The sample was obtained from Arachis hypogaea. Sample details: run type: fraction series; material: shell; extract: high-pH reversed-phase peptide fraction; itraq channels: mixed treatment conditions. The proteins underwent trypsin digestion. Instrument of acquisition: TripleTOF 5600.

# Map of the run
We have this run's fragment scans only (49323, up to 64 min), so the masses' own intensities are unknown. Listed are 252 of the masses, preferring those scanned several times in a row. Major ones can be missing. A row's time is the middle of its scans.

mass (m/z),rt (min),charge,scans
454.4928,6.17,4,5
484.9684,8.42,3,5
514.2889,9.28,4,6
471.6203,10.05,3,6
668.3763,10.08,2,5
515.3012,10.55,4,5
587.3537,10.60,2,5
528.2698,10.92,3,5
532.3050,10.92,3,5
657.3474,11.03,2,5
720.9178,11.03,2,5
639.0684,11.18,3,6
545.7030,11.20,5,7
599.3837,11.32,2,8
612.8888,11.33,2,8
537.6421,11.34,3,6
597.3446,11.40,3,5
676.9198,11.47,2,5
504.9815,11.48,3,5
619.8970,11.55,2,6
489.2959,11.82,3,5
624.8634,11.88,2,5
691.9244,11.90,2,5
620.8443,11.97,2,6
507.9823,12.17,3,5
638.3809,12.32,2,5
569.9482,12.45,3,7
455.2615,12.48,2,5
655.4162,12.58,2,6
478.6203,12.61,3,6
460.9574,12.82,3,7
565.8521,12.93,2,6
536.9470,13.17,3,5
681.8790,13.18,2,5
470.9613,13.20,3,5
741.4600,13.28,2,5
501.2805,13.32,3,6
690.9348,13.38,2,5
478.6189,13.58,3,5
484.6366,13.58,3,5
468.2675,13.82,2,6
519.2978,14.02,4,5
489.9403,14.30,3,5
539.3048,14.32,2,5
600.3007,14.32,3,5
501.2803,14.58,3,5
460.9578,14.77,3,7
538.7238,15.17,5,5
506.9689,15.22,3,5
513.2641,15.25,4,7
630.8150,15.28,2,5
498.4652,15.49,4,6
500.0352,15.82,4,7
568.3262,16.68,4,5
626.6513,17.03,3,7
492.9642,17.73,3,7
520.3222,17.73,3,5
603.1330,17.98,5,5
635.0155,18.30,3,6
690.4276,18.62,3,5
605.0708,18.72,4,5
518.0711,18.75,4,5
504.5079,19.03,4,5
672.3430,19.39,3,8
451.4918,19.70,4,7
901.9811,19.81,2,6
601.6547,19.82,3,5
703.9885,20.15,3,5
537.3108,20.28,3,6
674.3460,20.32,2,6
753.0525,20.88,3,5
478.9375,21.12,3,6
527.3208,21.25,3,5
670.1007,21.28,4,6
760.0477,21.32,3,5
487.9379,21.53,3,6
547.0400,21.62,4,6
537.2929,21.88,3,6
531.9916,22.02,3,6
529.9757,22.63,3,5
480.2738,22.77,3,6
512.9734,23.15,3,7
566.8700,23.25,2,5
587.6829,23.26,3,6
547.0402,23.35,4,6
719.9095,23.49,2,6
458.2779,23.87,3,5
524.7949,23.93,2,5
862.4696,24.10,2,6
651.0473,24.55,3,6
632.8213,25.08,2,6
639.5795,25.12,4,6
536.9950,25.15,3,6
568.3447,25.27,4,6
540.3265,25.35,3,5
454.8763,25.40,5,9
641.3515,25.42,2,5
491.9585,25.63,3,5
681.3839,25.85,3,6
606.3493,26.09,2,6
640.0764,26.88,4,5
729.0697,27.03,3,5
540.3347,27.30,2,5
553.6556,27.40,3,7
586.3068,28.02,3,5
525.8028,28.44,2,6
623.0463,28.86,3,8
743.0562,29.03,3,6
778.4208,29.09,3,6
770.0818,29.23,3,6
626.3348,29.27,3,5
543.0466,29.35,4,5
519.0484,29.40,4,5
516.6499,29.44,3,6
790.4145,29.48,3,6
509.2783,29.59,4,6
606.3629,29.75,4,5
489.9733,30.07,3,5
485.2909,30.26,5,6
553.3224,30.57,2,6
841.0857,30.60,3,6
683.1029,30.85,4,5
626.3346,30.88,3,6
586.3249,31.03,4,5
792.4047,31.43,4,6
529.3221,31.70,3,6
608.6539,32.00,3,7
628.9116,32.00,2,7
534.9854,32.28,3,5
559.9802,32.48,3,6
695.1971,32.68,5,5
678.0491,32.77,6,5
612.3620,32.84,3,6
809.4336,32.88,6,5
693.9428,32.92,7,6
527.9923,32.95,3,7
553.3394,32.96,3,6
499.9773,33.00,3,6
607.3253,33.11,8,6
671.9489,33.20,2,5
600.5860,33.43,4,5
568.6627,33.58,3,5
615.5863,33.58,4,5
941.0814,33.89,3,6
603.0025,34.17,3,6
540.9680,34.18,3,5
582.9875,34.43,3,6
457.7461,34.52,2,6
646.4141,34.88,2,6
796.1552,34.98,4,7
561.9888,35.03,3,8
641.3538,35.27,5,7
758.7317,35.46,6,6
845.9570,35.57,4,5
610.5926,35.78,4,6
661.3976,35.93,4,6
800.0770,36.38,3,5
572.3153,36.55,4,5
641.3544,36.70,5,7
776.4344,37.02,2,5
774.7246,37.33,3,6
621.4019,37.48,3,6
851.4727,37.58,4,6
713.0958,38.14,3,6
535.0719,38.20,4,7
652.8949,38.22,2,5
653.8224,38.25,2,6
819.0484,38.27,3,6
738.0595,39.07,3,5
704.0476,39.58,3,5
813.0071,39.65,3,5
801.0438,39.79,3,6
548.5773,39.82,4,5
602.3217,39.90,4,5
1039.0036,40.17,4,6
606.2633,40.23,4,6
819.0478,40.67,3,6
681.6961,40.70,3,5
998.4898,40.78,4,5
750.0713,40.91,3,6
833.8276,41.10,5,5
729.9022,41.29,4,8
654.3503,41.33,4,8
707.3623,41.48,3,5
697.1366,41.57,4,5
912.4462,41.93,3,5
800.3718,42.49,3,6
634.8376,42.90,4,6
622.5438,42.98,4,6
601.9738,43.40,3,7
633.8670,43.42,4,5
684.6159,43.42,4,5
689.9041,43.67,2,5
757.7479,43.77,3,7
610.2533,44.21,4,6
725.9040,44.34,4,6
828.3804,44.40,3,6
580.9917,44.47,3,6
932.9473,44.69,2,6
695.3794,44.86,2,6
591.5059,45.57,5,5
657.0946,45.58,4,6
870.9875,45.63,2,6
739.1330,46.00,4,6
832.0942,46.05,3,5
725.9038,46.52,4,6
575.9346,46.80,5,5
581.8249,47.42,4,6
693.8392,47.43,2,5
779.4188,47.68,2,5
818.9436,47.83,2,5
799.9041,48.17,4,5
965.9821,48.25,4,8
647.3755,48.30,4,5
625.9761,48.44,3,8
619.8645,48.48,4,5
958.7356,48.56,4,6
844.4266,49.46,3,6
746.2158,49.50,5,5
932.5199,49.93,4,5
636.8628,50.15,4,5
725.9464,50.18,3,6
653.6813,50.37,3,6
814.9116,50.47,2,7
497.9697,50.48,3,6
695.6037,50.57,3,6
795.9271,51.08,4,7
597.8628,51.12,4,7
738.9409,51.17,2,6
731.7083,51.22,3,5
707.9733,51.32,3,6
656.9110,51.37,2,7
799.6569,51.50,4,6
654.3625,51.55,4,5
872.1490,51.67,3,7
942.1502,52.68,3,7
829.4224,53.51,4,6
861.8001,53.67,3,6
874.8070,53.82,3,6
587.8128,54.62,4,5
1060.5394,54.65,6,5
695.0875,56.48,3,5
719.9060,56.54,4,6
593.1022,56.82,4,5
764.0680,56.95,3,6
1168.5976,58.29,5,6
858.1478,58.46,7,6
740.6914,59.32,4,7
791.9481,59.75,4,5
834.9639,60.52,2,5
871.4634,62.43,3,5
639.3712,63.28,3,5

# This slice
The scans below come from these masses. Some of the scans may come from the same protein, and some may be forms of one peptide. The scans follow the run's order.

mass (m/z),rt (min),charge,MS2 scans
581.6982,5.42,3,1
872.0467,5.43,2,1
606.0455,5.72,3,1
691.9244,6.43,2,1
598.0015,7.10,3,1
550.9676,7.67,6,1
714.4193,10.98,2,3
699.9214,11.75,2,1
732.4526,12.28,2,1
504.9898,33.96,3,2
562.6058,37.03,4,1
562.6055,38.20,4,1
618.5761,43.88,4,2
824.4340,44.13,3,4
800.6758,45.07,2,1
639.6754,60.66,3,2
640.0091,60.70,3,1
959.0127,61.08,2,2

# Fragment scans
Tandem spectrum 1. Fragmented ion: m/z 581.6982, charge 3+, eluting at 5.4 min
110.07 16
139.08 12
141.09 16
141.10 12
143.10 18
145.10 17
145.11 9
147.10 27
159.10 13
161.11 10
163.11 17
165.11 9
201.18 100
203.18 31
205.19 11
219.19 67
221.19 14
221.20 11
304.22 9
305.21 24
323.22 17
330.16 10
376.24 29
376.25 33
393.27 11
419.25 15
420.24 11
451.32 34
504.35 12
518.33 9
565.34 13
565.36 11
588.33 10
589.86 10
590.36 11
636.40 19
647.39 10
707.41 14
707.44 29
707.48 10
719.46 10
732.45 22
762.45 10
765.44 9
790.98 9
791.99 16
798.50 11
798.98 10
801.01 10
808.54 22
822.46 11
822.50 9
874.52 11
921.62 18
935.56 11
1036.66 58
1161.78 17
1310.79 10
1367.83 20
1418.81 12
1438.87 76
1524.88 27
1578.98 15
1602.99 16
Annotated peaks: 451.32 [y1]; 565.36 [y2]; 636.40 [y3]; 707.44 [y4]; 822.46 [y5]; 935.56 [y6]; 1367.83 [y7]; 376.25 [b1]; 808.54 [b2]; 921.62 [b3]; 1036.66 [b4]; 589.86 [b6++]; 732.45 [int(K[+304.2054]LDA)]; 305.21 [intact tag]; 590.36 [b6++ M+1]
Assignment: [+304.2054]-AK[+304.2054]LDAANK[+304.2054] (99%)

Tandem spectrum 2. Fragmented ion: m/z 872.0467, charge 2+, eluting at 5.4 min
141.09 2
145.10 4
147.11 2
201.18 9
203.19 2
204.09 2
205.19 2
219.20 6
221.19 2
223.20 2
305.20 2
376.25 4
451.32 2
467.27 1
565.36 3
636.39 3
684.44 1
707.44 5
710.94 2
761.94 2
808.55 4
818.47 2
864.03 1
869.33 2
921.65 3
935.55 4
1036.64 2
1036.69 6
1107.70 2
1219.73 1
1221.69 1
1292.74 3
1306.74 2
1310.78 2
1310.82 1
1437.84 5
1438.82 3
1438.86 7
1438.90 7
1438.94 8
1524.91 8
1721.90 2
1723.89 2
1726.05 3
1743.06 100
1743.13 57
The same neutral mass as scan 1, at another charge and at about the same time. Recurring here: that scan's b1, b2, y1, y2, y3, y4 and y6.
Annotated peaks: 451.32 [y1]; 565.36 [y2]; 636.39 [y3]; 707.44 [y4]; 935.55 [y6]; 376.25 [b1]; 808.55 [b2]; 921.65 [b3]; 1107.70 [b5]
Assignment: [+304.2054]-AK[+304.2054]LDAANK[+304.2054] (90%)

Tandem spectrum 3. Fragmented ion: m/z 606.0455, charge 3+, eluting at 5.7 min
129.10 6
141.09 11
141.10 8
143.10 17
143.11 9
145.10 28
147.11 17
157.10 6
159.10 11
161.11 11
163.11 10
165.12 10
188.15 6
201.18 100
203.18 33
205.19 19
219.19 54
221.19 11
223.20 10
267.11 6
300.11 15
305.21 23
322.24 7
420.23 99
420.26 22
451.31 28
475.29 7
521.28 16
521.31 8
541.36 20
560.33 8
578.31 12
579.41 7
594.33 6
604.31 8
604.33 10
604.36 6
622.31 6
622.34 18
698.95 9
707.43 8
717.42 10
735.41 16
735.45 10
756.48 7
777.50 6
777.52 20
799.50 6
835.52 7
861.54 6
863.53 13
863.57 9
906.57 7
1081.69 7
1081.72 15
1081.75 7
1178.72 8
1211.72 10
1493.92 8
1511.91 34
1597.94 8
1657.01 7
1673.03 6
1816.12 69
Annotated peaks: 451.31 [y1]; 1081.72 [y4]; 541.36 [y4++]; 698.95 [y7++]; 420.23 [b1]; 521.28 [b2]; 622.34 [b3]; 735.41 [b4]; 604.33 [b3-H2O]; 594.33 [a3]; 1816.12 [precursor]; 305.21 [intact tag]
Assignment: [+304.2054]-N[+0.9840]TTIPTK[+304.2054]K[+304.2054] (98%)

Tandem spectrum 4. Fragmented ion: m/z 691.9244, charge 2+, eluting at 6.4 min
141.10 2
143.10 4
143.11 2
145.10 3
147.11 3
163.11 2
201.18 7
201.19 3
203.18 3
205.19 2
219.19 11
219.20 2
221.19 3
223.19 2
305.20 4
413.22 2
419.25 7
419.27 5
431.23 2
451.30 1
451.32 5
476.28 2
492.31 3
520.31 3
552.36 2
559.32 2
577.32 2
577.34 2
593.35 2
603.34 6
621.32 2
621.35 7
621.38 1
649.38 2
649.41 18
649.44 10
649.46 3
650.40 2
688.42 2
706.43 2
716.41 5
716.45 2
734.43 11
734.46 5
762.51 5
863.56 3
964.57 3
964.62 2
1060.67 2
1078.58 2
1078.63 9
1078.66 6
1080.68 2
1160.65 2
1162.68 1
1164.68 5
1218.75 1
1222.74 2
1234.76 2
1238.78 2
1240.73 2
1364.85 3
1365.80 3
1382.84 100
Annotated peaks: 451.32 [y1]; 552.36 [y2]; 649.41 [y3]; 762.51 [y4]; 863.56 [y5]; 419.25 [b1]; 520.31 [b2]; 621.35 [b3]; 734.43 [b4]; 603.34 [b3-H2O]; 492.31 [a2]; 593.35 [a3]; 1382.84 [precursor]
Assignment: [+304.2054]-NTTIPTK[+304.2054] (98%)

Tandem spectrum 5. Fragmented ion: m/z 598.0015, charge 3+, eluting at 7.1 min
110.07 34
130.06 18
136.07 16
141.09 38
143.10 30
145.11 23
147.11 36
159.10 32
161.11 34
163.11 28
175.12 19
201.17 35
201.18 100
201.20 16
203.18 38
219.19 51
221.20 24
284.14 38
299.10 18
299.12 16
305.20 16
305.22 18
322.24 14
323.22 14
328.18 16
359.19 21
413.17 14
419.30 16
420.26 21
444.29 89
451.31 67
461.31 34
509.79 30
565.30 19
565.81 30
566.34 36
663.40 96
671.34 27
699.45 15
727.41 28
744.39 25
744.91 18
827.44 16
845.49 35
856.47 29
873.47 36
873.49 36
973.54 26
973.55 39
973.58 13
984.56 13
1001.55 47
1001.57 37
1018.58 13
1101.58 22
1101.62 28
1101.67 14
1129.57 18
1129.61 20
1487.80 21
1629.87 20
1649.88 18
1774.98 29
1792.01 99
Annotated peaks: 451.31 [y1]; 566.34 [y2]; 663.40 [y3]; 461.31 [b1]; 873.49 [b4]; 1001.55 [b5]; 1129.61 [b6]; 565.30 [b6++]; 671.34 [b8++]; 727.41 [b3-NH3]; 856.47 [b4-NH3]; 845.49 [a4]; 973.55 [a5]
Assignment: [+304.2054]-RPWEQQPDK[+304.2054] (99%)

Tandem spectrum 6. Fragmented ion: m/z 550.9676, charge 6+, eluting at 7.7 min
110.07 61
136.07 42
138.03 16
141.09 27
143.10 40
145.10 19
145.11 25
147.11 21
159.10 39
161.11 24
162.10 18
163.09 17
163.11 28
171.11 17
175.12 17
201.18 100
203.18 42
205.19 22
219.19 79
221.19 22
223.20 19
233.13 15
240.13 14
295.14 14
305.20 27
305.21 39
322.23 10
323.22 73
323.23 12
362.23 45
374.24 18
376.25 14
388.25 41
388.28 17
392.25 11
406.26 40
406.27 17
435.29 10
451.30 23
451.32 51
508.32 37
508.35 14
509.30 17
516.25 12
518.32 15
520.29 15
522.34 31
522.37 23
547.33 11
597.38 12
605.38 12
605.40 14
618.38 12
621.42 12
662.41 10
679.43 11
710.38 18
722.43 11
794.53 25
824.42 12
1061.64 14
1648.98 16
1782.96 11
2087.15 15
Annotated peaks: no ion series assigned
Assignment: unknown

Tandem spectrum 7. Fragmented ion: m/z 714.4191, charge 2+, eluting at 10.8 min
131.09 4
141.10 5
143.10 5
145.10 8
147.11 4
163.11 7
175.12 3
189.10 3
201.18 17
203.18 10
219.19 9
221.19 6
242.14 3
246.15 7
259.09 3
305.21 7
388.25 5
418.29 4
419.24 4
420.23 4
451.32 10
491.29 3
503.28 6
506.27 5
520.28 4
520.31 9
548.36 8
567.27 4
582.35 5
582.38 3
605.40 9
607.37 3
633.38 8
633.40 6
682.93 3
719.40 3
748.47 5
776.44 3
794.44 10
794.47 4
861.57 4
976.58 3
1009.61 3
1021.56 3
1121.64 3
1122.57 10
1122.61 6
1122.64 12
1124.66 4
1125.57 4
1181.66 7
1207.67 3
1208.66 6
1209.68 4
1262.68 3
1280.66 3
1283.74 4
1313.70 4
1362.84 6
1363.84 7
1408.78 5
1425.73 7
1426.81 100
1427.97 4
Annotated peaks: 451.32 [y1]; 582.35 [y2]; 794.44 [y4]; 1021.56 [y6]; 520.31 [b2]; 633.38 [b3]; 776.44 [y4-H2O]; 503.28 [b2-NH3]; 605.40 [a3]
Assignment: [+304.2054]-TNIPDMK[+304.2054] isolated at M+1 (70%); or anything else (30%)

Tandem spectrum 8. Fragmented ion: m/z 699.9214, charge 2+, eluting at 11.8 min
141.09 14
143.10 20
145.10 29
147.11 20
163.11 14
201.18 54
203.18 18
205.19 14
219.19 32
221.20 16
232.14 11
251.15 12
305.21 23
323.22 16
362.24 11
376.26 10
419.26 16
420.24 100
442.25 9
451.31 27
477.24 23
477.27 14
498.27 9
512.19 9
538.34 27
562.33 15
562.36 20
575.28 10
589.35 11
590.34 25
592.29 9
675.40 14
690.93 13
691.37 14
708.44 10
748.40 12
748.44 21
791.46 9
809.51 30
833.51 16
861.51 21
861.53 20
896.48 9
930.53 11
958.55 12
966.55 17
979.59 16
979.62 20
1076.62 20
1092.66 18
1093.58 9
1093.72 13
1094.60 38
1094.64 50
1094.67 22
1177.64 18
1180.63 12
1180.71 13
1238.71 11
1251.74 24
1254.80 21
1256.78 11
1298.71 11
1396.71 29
Annotated peaks: 451.31 [y1]; 809.51 [y5]; 979.62 [y7]; 420.24 [b1]; 477.27 [b2]; 590.34 [b3]; 861.51 [b6]; 930.53 [b7-H2O]; 562.36 [a3]; 833.51 [a6]; 690.93 [precursor-H2O++]
Assignment: [+304.2054]-DGLTGLSK[+304.2054] (98%)

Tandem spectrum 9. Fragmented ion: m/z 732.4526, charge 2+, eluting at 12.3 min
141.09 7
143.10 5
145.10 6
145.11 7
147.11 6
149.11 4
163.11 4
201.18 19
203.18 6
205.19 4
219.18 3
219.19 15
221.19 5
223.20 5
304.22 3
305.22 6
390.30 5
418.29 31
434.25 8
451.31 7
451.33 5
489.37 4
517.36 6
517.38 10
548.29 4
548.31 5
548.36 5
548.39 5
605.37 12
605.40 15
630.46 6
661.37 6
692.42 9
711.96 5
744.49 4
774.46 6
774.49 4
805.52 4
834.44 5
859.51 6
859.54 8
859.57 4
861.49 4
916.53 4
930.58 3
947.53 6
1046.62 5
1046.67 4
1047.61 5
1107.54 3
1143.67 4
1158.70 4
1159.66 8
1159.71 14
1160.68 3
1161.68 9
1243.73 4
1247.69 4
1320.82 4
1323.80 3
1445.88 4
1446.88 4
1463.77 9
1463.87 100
Annotated peaks: 451.31 [y1]; 548.36 [y2]; 605.40 [y3]; 834.44 [y5]; 947.53 [y6]; 1046.62 [y7]; 418.29 [b1]; 517.36 [b2]; 630.46 [b3]; 744.49 [b4]; 859.51 [b5]; 916.53 [b6]; 390.30 [a1]; 489.37 [a2]
Assignment: [+304.2054]-IVINDGPK[+304.2054] (99%)

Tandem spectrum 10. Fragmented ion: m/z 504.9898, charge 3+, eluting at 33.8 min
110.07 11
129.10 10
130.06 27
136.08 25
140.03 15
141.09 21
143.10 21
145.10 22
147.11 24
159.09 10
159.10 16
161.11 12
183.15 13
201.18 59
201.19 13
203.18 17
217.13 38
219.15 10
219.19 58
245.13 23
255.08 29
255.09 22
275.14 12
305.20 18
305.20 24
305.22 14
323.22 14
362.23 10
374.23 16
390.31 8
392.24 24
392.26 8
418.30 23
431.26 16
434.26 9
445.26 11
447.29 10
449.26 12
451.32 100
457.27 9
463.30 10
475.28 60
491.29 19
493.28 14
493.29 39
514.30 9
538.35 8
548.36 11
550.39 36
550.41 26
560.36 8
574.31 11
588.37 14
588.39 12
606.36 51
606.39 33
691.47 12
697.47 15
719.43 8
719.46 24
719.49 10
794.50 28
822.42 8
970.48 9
Annotated peaks: 451.32 [y1]; 550.39 [y2]; 697.47 [y3]; 794.50 [y4]; 392.24 [b1]; 493.29 [b2]; 719.46 [b4]; 475.28 [b2-H2O]; 588.37 [b3-H2O]; 691.47 [a4]
Assignment: [+304.2054]-STLLPFVK[+304.2054] (99%)

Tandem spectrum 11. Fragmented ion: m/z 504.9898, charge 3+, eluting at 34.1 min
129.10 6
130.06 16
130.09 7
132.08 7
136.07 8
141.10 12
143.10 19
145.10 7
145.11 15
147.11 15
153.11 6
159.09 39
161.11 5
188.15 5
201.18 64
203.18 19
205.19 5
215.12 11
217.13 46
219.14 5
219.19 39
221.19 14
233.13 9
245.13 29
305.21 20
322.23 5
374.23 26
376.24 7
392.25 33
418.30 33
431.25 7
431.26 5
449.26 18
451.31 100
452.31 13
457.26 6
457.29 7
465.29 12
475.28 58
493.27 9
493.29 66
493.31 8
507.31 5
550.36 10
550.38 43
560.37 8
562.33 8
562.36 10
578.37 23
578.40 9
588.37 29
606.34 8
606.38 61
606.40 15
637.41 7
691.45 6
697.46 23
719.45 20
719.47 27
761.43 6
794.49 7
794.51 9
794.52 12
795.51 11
The same precursor as scan 10 and at about the same time. The peaks in common include that scan's b1, b2, b4, y1, y2, y3 and y4.
Annotated peaks: 451.31 [y1]; 550.38 [y2]; 697.46 [y3]; 794.51 [y4]; 392.25 [b1]; 493.29 [b2]; 606.38 [b3]; 719.47 [b4]; 475.28 [b2-H2O]; 588.37 [b3-H2O]; 465.29 [a2]; 578.37 [a3]; 217.13 [int(PF-CO)]; 245.13 [int(PF)]; 457.29 [int(LPFV)]
Assignment: [+304.2054]-STLLPFVK[+304.2054] (99%)

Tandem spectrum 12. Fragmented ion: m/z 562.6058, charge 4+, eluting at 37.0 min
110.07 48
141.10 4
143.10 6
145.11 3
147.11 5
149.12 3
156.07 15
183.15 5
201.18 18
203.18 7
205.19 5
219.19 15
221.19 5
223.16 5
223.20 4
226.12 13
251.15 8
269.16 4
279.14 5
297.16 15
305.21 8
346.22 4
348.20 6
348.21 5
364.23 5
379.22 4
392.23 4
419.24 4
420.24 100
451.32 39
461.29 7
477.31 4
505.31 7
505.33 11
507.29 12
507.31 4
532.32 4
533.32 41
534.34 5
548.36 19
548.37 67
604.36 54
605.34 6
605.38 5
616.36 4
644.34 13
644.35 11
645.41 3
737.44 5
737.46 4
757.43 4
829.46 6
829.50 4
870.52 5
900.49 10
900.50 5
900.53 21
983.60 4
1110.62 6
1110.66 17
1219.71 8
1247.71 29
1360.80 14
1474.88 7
Annotated peaks: 451.32 [y1]; 548.37 [y2]; 420.24 [b1]; 533.32 [b2]; 604.36 [b3]; 829.46 [b5]; 900.50 [b6]; 1110.66 [b8]; 1247.71 [b9]; 1360.80 [b10]; 737.44 [b11++]; 505.33 [a2]; 1219.71 [a9]; 223.16 [int(IH-CO)]; 226.12 [int(PQ)]; 251.15 [int(IH)]; 364.23 [int(IHI)]; 419.24 [int(APIH)]; 477.31 [int(IHIL)]; 507.29 [int(PQAPI)]; 644.34 [int(PQAPIH)]; 110.07 [immonium H]; 305.21 [intact tag]
Assignment: [+304.2054]-DIAPQAPIHILIIPK[+304.2054] (50%); or [+304.2054]-DIAPQAPIHILLIPK[+304.2054] (50%)
Leucine and isoleucine cannot be told apart here.

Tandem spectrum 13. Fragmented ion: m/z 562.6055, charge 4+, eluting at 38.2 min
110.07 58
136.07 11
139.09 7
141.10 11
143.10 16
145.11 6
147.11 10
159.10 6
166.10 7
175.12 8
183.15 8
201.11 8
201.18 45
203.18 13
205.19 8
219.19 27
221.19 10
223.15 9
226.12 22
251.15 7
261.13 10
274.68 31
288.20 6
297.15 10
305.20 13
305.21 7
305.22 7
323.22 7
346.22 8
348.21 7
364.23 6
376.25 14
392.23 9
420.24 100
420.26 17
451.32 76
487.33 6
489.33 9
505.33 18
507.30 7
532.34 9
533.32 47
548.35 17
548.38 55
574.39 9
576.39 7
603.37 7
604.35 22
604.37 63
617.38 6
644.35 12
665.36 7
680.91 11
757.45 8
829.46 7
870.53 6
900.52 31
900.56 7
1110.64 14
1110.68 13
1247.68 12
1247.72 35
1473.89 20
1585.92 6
Annotated peaks: 451.32 [y1]; 548.38 [y2]; 274.68 [y2++]; 420.24 [b1]; 533.32 [b2]; 604.35 [b3]; 829.46 [b5]; 900.52 [b6]; 1110.64 [b8]; 1247.72 [b9]; 680.91 [b10++]; 1473.89 [b11]; 505.33 [a2]; 226.12 [int(PQ)]; 644.35 [int(PQAPIH)]; 110.07 [immonium H]; 305.21 [intact tag]
Assignment: [+304.2054]-DIAPQAPIHILIIPK[+304.2054] (50%); or [+304.2054]-DIAPQAPIHILLIPK[+304.2054] (50%)
Leucine and isoleucine cannot be told apart here.

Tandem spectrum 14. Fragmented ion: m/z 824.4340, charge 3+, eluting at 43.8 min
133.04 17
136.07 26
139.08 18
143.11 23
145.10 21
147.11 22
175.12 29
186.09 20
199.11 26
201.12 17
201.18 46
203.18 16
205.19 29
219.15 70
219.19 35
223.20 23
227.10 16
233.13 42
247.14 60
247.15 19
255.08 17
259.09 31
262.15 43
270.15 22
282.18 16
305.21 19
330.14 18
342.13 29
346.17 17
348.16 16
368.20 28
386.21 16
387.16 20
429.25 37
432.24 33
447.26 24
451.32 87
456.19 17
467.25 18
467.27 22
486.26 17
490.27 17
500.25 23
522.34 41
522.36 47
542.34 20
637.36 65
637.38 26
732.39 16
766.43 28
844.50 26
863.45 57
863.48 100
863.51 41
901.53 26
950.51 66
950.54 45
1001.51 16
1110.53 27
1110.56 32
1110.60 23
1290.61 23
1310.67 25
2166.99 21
Annotated peaks: 451.32 [y1]; 522.36 [y2]; 637.38 [y3]; 766.43 [y4]; 863.48 [y5]; 432.24 [y5++]; 950.51 [y6]; 1110.53 [y7]; 1310.67 [y9]; 247.14 [b2]; 447.26 [b4]; 844.50 [b9]; 901.53 [b10]; 467.25 [y6-NH3++]; 429.25 [b4-H2O]; 542.34 [b5-H2O]; 219.15 [a2]; 342.13 [int(PED)]; 348.16 [int(PYS)]; 133.04 [immonium C(cam)]; 136.07 [immonium Y]
Assignment: VFLSLGGAVGPYSLC[+57.0215]SPEDAK[+304.2054] (99%)

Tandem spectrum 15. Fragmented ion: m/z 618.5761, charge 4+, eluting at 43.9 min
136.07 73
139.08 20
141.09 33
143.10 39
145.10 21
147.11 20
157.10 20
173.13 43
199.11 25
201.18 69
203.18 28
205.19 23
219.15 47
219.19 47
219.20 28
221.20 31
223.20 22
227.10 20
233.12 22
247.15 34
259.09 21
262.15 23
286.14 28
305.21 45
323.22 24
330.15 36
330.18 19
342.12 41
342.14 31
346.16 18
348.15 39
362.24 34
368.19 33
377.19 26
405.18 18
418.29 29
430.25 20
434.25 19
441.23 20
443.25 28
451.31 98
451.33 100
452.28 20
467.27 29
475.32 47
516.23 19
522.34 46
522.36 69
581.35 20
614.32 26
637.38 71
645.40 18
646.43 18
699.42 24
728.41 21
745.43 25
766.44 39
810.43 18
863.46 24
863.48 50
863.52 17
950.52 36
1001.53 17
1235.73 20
Same neutral mass as scan 14, at another charge and at about the same time. The peaks in common include scan 14's b2, y1, y2, y3, y4, y5 and y6.
Annotated peaks: 451.33 [y1]; 522.36 [y2]; 637.38 [y3]; 766.44 [y4]; 863.48 [y5]; 950.52 [y6]; 247.15 [b2]; 745.43 [b8]; 219.15 [a2]; 614.32 [precursor-NH3++++]; 405.18 [int(GPYS)]; 136.07 [immonium Y]
Assignment: VFLSLGGAVGPYSLC[+57.0215]SPEDAK[+304.2054] (90%)

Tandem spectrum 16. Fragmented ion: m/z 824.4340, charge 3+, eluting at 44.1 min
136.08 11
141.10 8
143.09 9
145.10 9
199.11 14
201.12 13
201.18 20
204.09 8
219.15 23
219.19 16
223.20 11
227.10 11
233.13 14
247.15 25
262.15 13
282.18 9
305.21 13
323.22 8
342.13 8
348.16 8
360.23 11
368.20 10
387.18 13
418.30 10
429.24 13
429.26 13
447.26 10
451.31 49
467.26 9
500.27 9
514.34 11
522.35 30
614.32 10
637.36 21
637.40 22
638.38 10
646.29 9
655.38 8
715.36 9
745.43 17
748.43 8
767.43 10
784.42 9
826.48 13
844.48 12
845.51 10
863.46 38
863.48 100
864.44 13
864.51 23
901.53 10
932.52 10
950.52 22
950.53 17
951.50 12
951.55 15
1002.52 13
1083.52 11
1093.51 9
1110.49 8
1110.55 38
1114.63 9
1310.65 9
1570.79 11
The same precursor as scan 14 and at about the same time. Recurring here: scan 14's b2, b4, y1, y2, y5, y6, y7 and y9.
Annotated peaks: 451.31 [y1]; 522.35 [y2]; 863.48 [y5]; 950.52 [y6]; 1110.55 [y7]; 1310.65 [y9]; 1570.79 [y11]; 247.15 [b2]; 360.23 [b3]; 447.26 [b4]; 745.43 [b8]; 844.48 [b9]; 1093.51 [y7-NH3]; 826.48 [b9-H2O]; 219.15 [a2]; 348.16 [int(PYS)]; 136.08 [immonium Y]
Assignment: VFLSLGGAVGPYSLC[+57.0215]SPEDAK[+304.2054] (99%)

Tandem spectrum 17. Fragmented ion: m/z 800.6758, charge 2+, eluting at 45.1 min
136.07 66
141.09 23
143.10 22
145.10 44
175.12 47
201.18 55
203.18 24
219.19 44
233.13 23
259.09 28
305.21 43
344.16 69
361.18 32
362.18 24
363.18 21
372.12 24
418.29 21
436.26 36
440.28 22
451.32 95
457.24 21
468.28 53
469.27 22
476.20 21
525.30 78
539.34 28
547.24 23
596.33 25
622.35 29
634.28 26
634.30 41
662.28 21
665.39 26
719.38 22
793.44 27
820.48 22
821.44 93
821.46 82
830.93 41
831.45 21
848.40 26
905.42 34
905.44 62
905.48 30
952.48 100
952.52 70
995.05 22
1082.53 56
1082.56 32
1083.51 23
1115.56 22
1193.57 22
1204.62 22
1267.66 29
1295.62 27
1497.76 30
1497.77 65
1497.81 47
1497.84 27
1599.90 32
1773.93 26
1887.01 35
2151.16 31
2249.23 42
Annotated peaks: no ion series assigned
Assignment: unassigned

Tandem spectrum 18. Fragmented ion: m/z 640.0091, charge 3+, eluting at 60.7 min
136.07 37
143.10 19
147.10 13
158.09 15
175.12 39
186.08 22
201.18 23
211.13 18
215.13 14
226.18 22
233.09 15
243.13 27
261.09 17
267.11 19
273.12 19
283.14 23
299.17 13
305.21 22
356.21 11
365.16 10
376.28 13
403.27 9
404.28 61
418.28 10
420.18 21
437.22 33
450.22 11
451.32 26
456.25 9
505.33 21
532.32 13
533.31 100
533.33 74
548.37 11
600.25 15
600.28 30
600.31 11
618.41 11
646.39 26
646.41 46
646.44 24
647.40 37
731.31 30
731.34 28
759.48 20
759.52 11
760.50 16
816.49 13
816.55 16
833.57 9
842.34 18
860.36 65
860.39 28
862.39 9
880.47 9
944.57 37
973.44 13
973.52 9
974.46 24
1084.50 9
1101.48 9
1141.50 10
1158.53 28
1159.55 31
Annotated peaks: 437.22 [y3]; 600.28 [y4]; 731.31 [y5]; 860.36 [y6]; 973.44 [y7]; 1158.53 [y9]; 404.28 [b1]; 533.33 [b2]; 646.41 [b3]; 944.57 [b6]; 158.09 [y1-NH3]; 273.12 [y2-NH3]; 420.18 [y3-NH3]; 842.34 [y6-H2O]; 1141.50 [y9-NH3]; 376.28 [a1]; 505.33 [a2]; 618.41 [a3]; 243.13 [int(EL)]; 299.17 [int(LGQ)]; 136.07 [immonium Y]; 305.21 [intact tag]
Assignment: [+304.2054]-VELLGQIEMYFDR isolated at M+1 (99%)

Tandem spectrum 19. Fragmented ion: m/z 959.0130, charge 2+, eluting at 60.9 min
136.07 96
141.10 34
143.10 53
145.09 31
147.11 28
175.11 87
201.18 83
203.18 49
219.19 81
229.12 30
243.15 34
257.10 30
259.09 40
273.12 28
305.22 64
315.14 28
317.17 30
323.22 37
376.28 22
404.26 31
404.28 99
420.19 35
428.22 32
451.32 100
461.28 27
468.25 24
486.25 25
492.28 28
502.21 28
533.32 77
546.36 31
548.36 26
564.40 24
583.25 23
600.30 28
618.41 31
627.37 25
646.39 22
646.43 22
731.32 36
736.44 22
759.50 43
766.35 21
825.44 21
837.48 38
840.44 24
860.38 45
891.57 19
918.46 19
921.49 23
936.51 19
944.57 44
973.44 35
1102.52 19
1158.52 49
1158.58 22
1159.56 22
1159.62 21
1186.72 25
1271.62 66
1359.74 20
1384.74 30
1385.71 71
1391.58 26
Annotated peaks: 731.32 [y5]; 973.44 [y7]; 1158.52 [y9]; 1271.62 [y10]; 404.28 [b1]; 533.32 [b2]; 759.50 [b4]; 944.57 [b6]; 1186.72 [b8]; 273.12 [y2-NH3]; 420.19 [y3-NH3]; 583.25 [y4-NH3]; 618.41 [a3]; 428.22 [int(GQIE)]; 305.22 [intact tag]
Assignment: [+304.2054]-VELLGQIEMYFDR (99%)

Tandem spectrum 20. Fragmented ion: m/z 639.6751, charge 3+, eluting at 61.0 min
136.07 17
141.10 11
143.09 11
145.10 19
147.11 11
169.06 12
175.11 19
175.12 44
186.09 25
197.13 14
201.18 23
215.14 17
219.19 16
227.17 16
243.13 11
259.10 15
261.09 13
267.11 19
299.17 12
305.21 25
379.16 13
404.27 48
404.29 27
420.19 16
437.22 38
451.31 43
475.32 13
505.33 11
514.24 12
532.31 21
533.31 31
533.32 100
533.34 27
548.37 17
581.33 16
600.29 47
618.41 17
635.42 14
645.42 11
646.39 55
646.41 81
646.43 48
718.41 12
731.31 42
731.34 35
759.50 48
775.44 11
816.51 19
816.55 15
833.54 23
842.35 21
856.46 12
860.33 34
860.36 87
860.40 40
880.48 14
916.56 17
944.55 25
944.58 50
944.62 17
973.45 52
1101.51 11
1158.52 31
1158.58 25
Same neutral mass as scan 19, in a different charge state and at about the same time. Recurring here: scan 19's b2, b4, b6, y5, y7 and y9.
Annotated peaks: 175.12 [y1]; 437.22 [y3]; 600.29 [y4]; 731.31 [y5]; 860.36 [y6]; 973.45 [y7]; 1101.51 [y8]; 1158.52 [y9]; 533.32 [b2]; 646.41 [b3]; 759.50 [b4]; 816.51 [b5]; 944.58 [b6]; 420.19 [y3-NH3]; 842.35 [y6-H2O]; 505.33 [a2]; 618.41 [a3]; 243.13 [int(EL)]; 261.09 [int(EM)]; 136.07 [immonium Y]
Assignment: [+304.2054]-VELLGQIEMYFDR (99%)

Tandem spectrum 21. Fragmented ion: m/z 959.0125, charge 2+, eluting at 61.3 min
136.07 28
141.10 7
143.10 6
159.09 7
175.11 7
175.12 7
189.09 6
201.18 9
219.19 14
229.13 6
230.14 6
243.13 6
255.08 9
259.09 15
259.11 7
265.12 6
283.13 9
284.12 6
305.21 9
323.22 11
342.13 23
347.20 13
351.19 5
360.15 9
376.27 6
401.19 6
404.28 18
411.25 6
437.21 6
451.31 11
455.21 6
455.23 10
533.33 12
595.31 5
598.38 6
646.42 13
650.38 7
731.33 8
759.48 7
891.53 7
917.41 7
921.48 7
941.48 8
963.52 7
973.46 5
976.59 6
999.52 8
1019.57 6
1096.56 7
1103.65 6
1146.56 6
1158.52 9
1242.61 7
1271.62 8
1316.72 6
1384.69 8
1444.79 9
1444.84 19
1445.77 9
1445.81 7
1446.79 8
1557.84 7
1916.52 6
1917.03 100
The same precursor as scan 19 and at about the same time. Recurring here: that scan's b1, b2, y5, y7, y9 and y10.
Annotated peaks: 437.21 [y3]; 731.33 [y5]; 973.46 [y7]; 1158.52 [y9]; 1271.62 [y10]; 1384.69 [y11]; 404.28 [b1]; 533.33 [b2]; 646.42 [b3]; 759.48 [b4]; 136.07 [immonium Y]
Assignment: [+304.2054]-VELLGQIEMYFDR (99%)

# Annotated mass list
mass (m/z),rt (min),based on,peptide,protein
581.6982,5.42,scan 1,[+304.2054]-AK[+304.2054]LDAANK[+304.2054],"Heat shock 70 kDa protein, mitochondrial (A0A445BAR6)"
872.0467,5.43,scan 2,[+304.2054]-AK[+304.2054]LDAANK[+304.2054],"Heat shock 70 kDa protein, mitochondrial (A0A445BAR6)"
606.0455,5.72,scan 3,[+304.2054]-N[+0.9840]TTIPTK[+304.2054]K[+304.2054],"Heat shock 70 kDa protein, mitochondrial (A0A445BAR6)"
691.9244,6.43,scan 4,[+304.2054]-NTTIPTK[+304.2054],"Heat shock 70 kDa protein, mitochondrial (A0A445BAR6)"
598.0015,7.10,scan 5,[+304.2054]-RPWEQQPDK[+304.2054],Prolyl endopeptidase (A0A445BRK1)
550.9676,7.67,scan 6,not assigned,-
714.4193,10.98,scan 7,[+304.2054]-TNIPDMK[+304.2054] isolated at M+1 (uncertain),"Prolyl endopeptidase (A0A445BRK1), if the peptide is right"
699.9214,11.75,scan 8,[+304.2054]-DGLTGLSK[+304.2054],HIT domain-containing protein (A0A444YQD7)
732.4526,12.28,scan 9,[+304.2054]-IVINDGPK[+304.2054],HIT domain-containing protein (A0A444YQD7)
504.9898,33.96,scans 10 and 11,[+304.2054]-STLLPFVK[+304.2054],Prolyl endopeptidase (A0A445BRK1)
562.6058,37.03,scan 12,[+304.2054]-DIAPQAPIHILIIPK[+304.2054] (I or L uncertain),HIT domain-containing protein (A0A444YQD7)
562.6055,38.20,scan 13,[+304.2054]-DIAPQAPIHILIIPK[+304.2054] (I or L uncertain),HIT domain-containing protein (A0A444YQD7)
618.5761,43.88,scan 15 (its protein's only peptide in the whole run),VFLSLGGAVGPYSLC[+57.0215]SPEDAK[+304.2054],Acidic endochitinase (A0A6B9VCC1) (rests on one peptide)
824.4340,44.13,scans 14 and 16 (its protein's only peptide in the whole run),VFLSLGGAVGPYSLC[+57.0215]SPEDAK[+304.2054],Acidic endochitinase (A0A6B9VCC1) (rests on one peptide)
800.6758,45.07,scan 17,not assigned,-
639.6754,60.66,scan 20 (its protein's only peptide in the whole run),[+304.2054]-VELLGQIEMYFDR,Vacuolar protein sorting-associated proteinB (A0A6B9V6L0) (rests on one peptide)
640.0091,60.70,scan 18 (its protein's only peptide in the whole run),[+304.2054]-VELLGQIEMYFDR isolated at M+1,Vacuolar protein sorting-associated proteinB (A0A6B9V6L0) (rests on one peptide)
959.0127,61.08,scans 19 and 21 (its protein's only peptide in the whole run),[+304.2054]-VELLGQIEMYFDR,Vacuolar protein sorting-associated proteinB (A0A6B9V6L0) (rests on one peptide)

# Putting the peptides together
- Scans 1, 2, 3 and 4: 3 peptides of Heat shock 70 kDa protein, mitochondrial (Ahy_A10g050887, A0A445BAR6). These scans cover residues 455-462 and 626-633 of its 1949 residues.
- Scans 5, 10 and 11: 2 peptides of Prolyl endopeptidase (Ahy_A08g037715, A0A445BRK1). These scans cover residues 384-391 and 730-738 of its 825 residues. Scan 7 may belong here too.
- Scans 8, 9, 12 and 13: 3 peptides of HIT domain-containing protein (Ahy_B06g083784, A0A444YQD7). These scans cover residues 44-58, 61-68 and 99-106 of its 129 residues.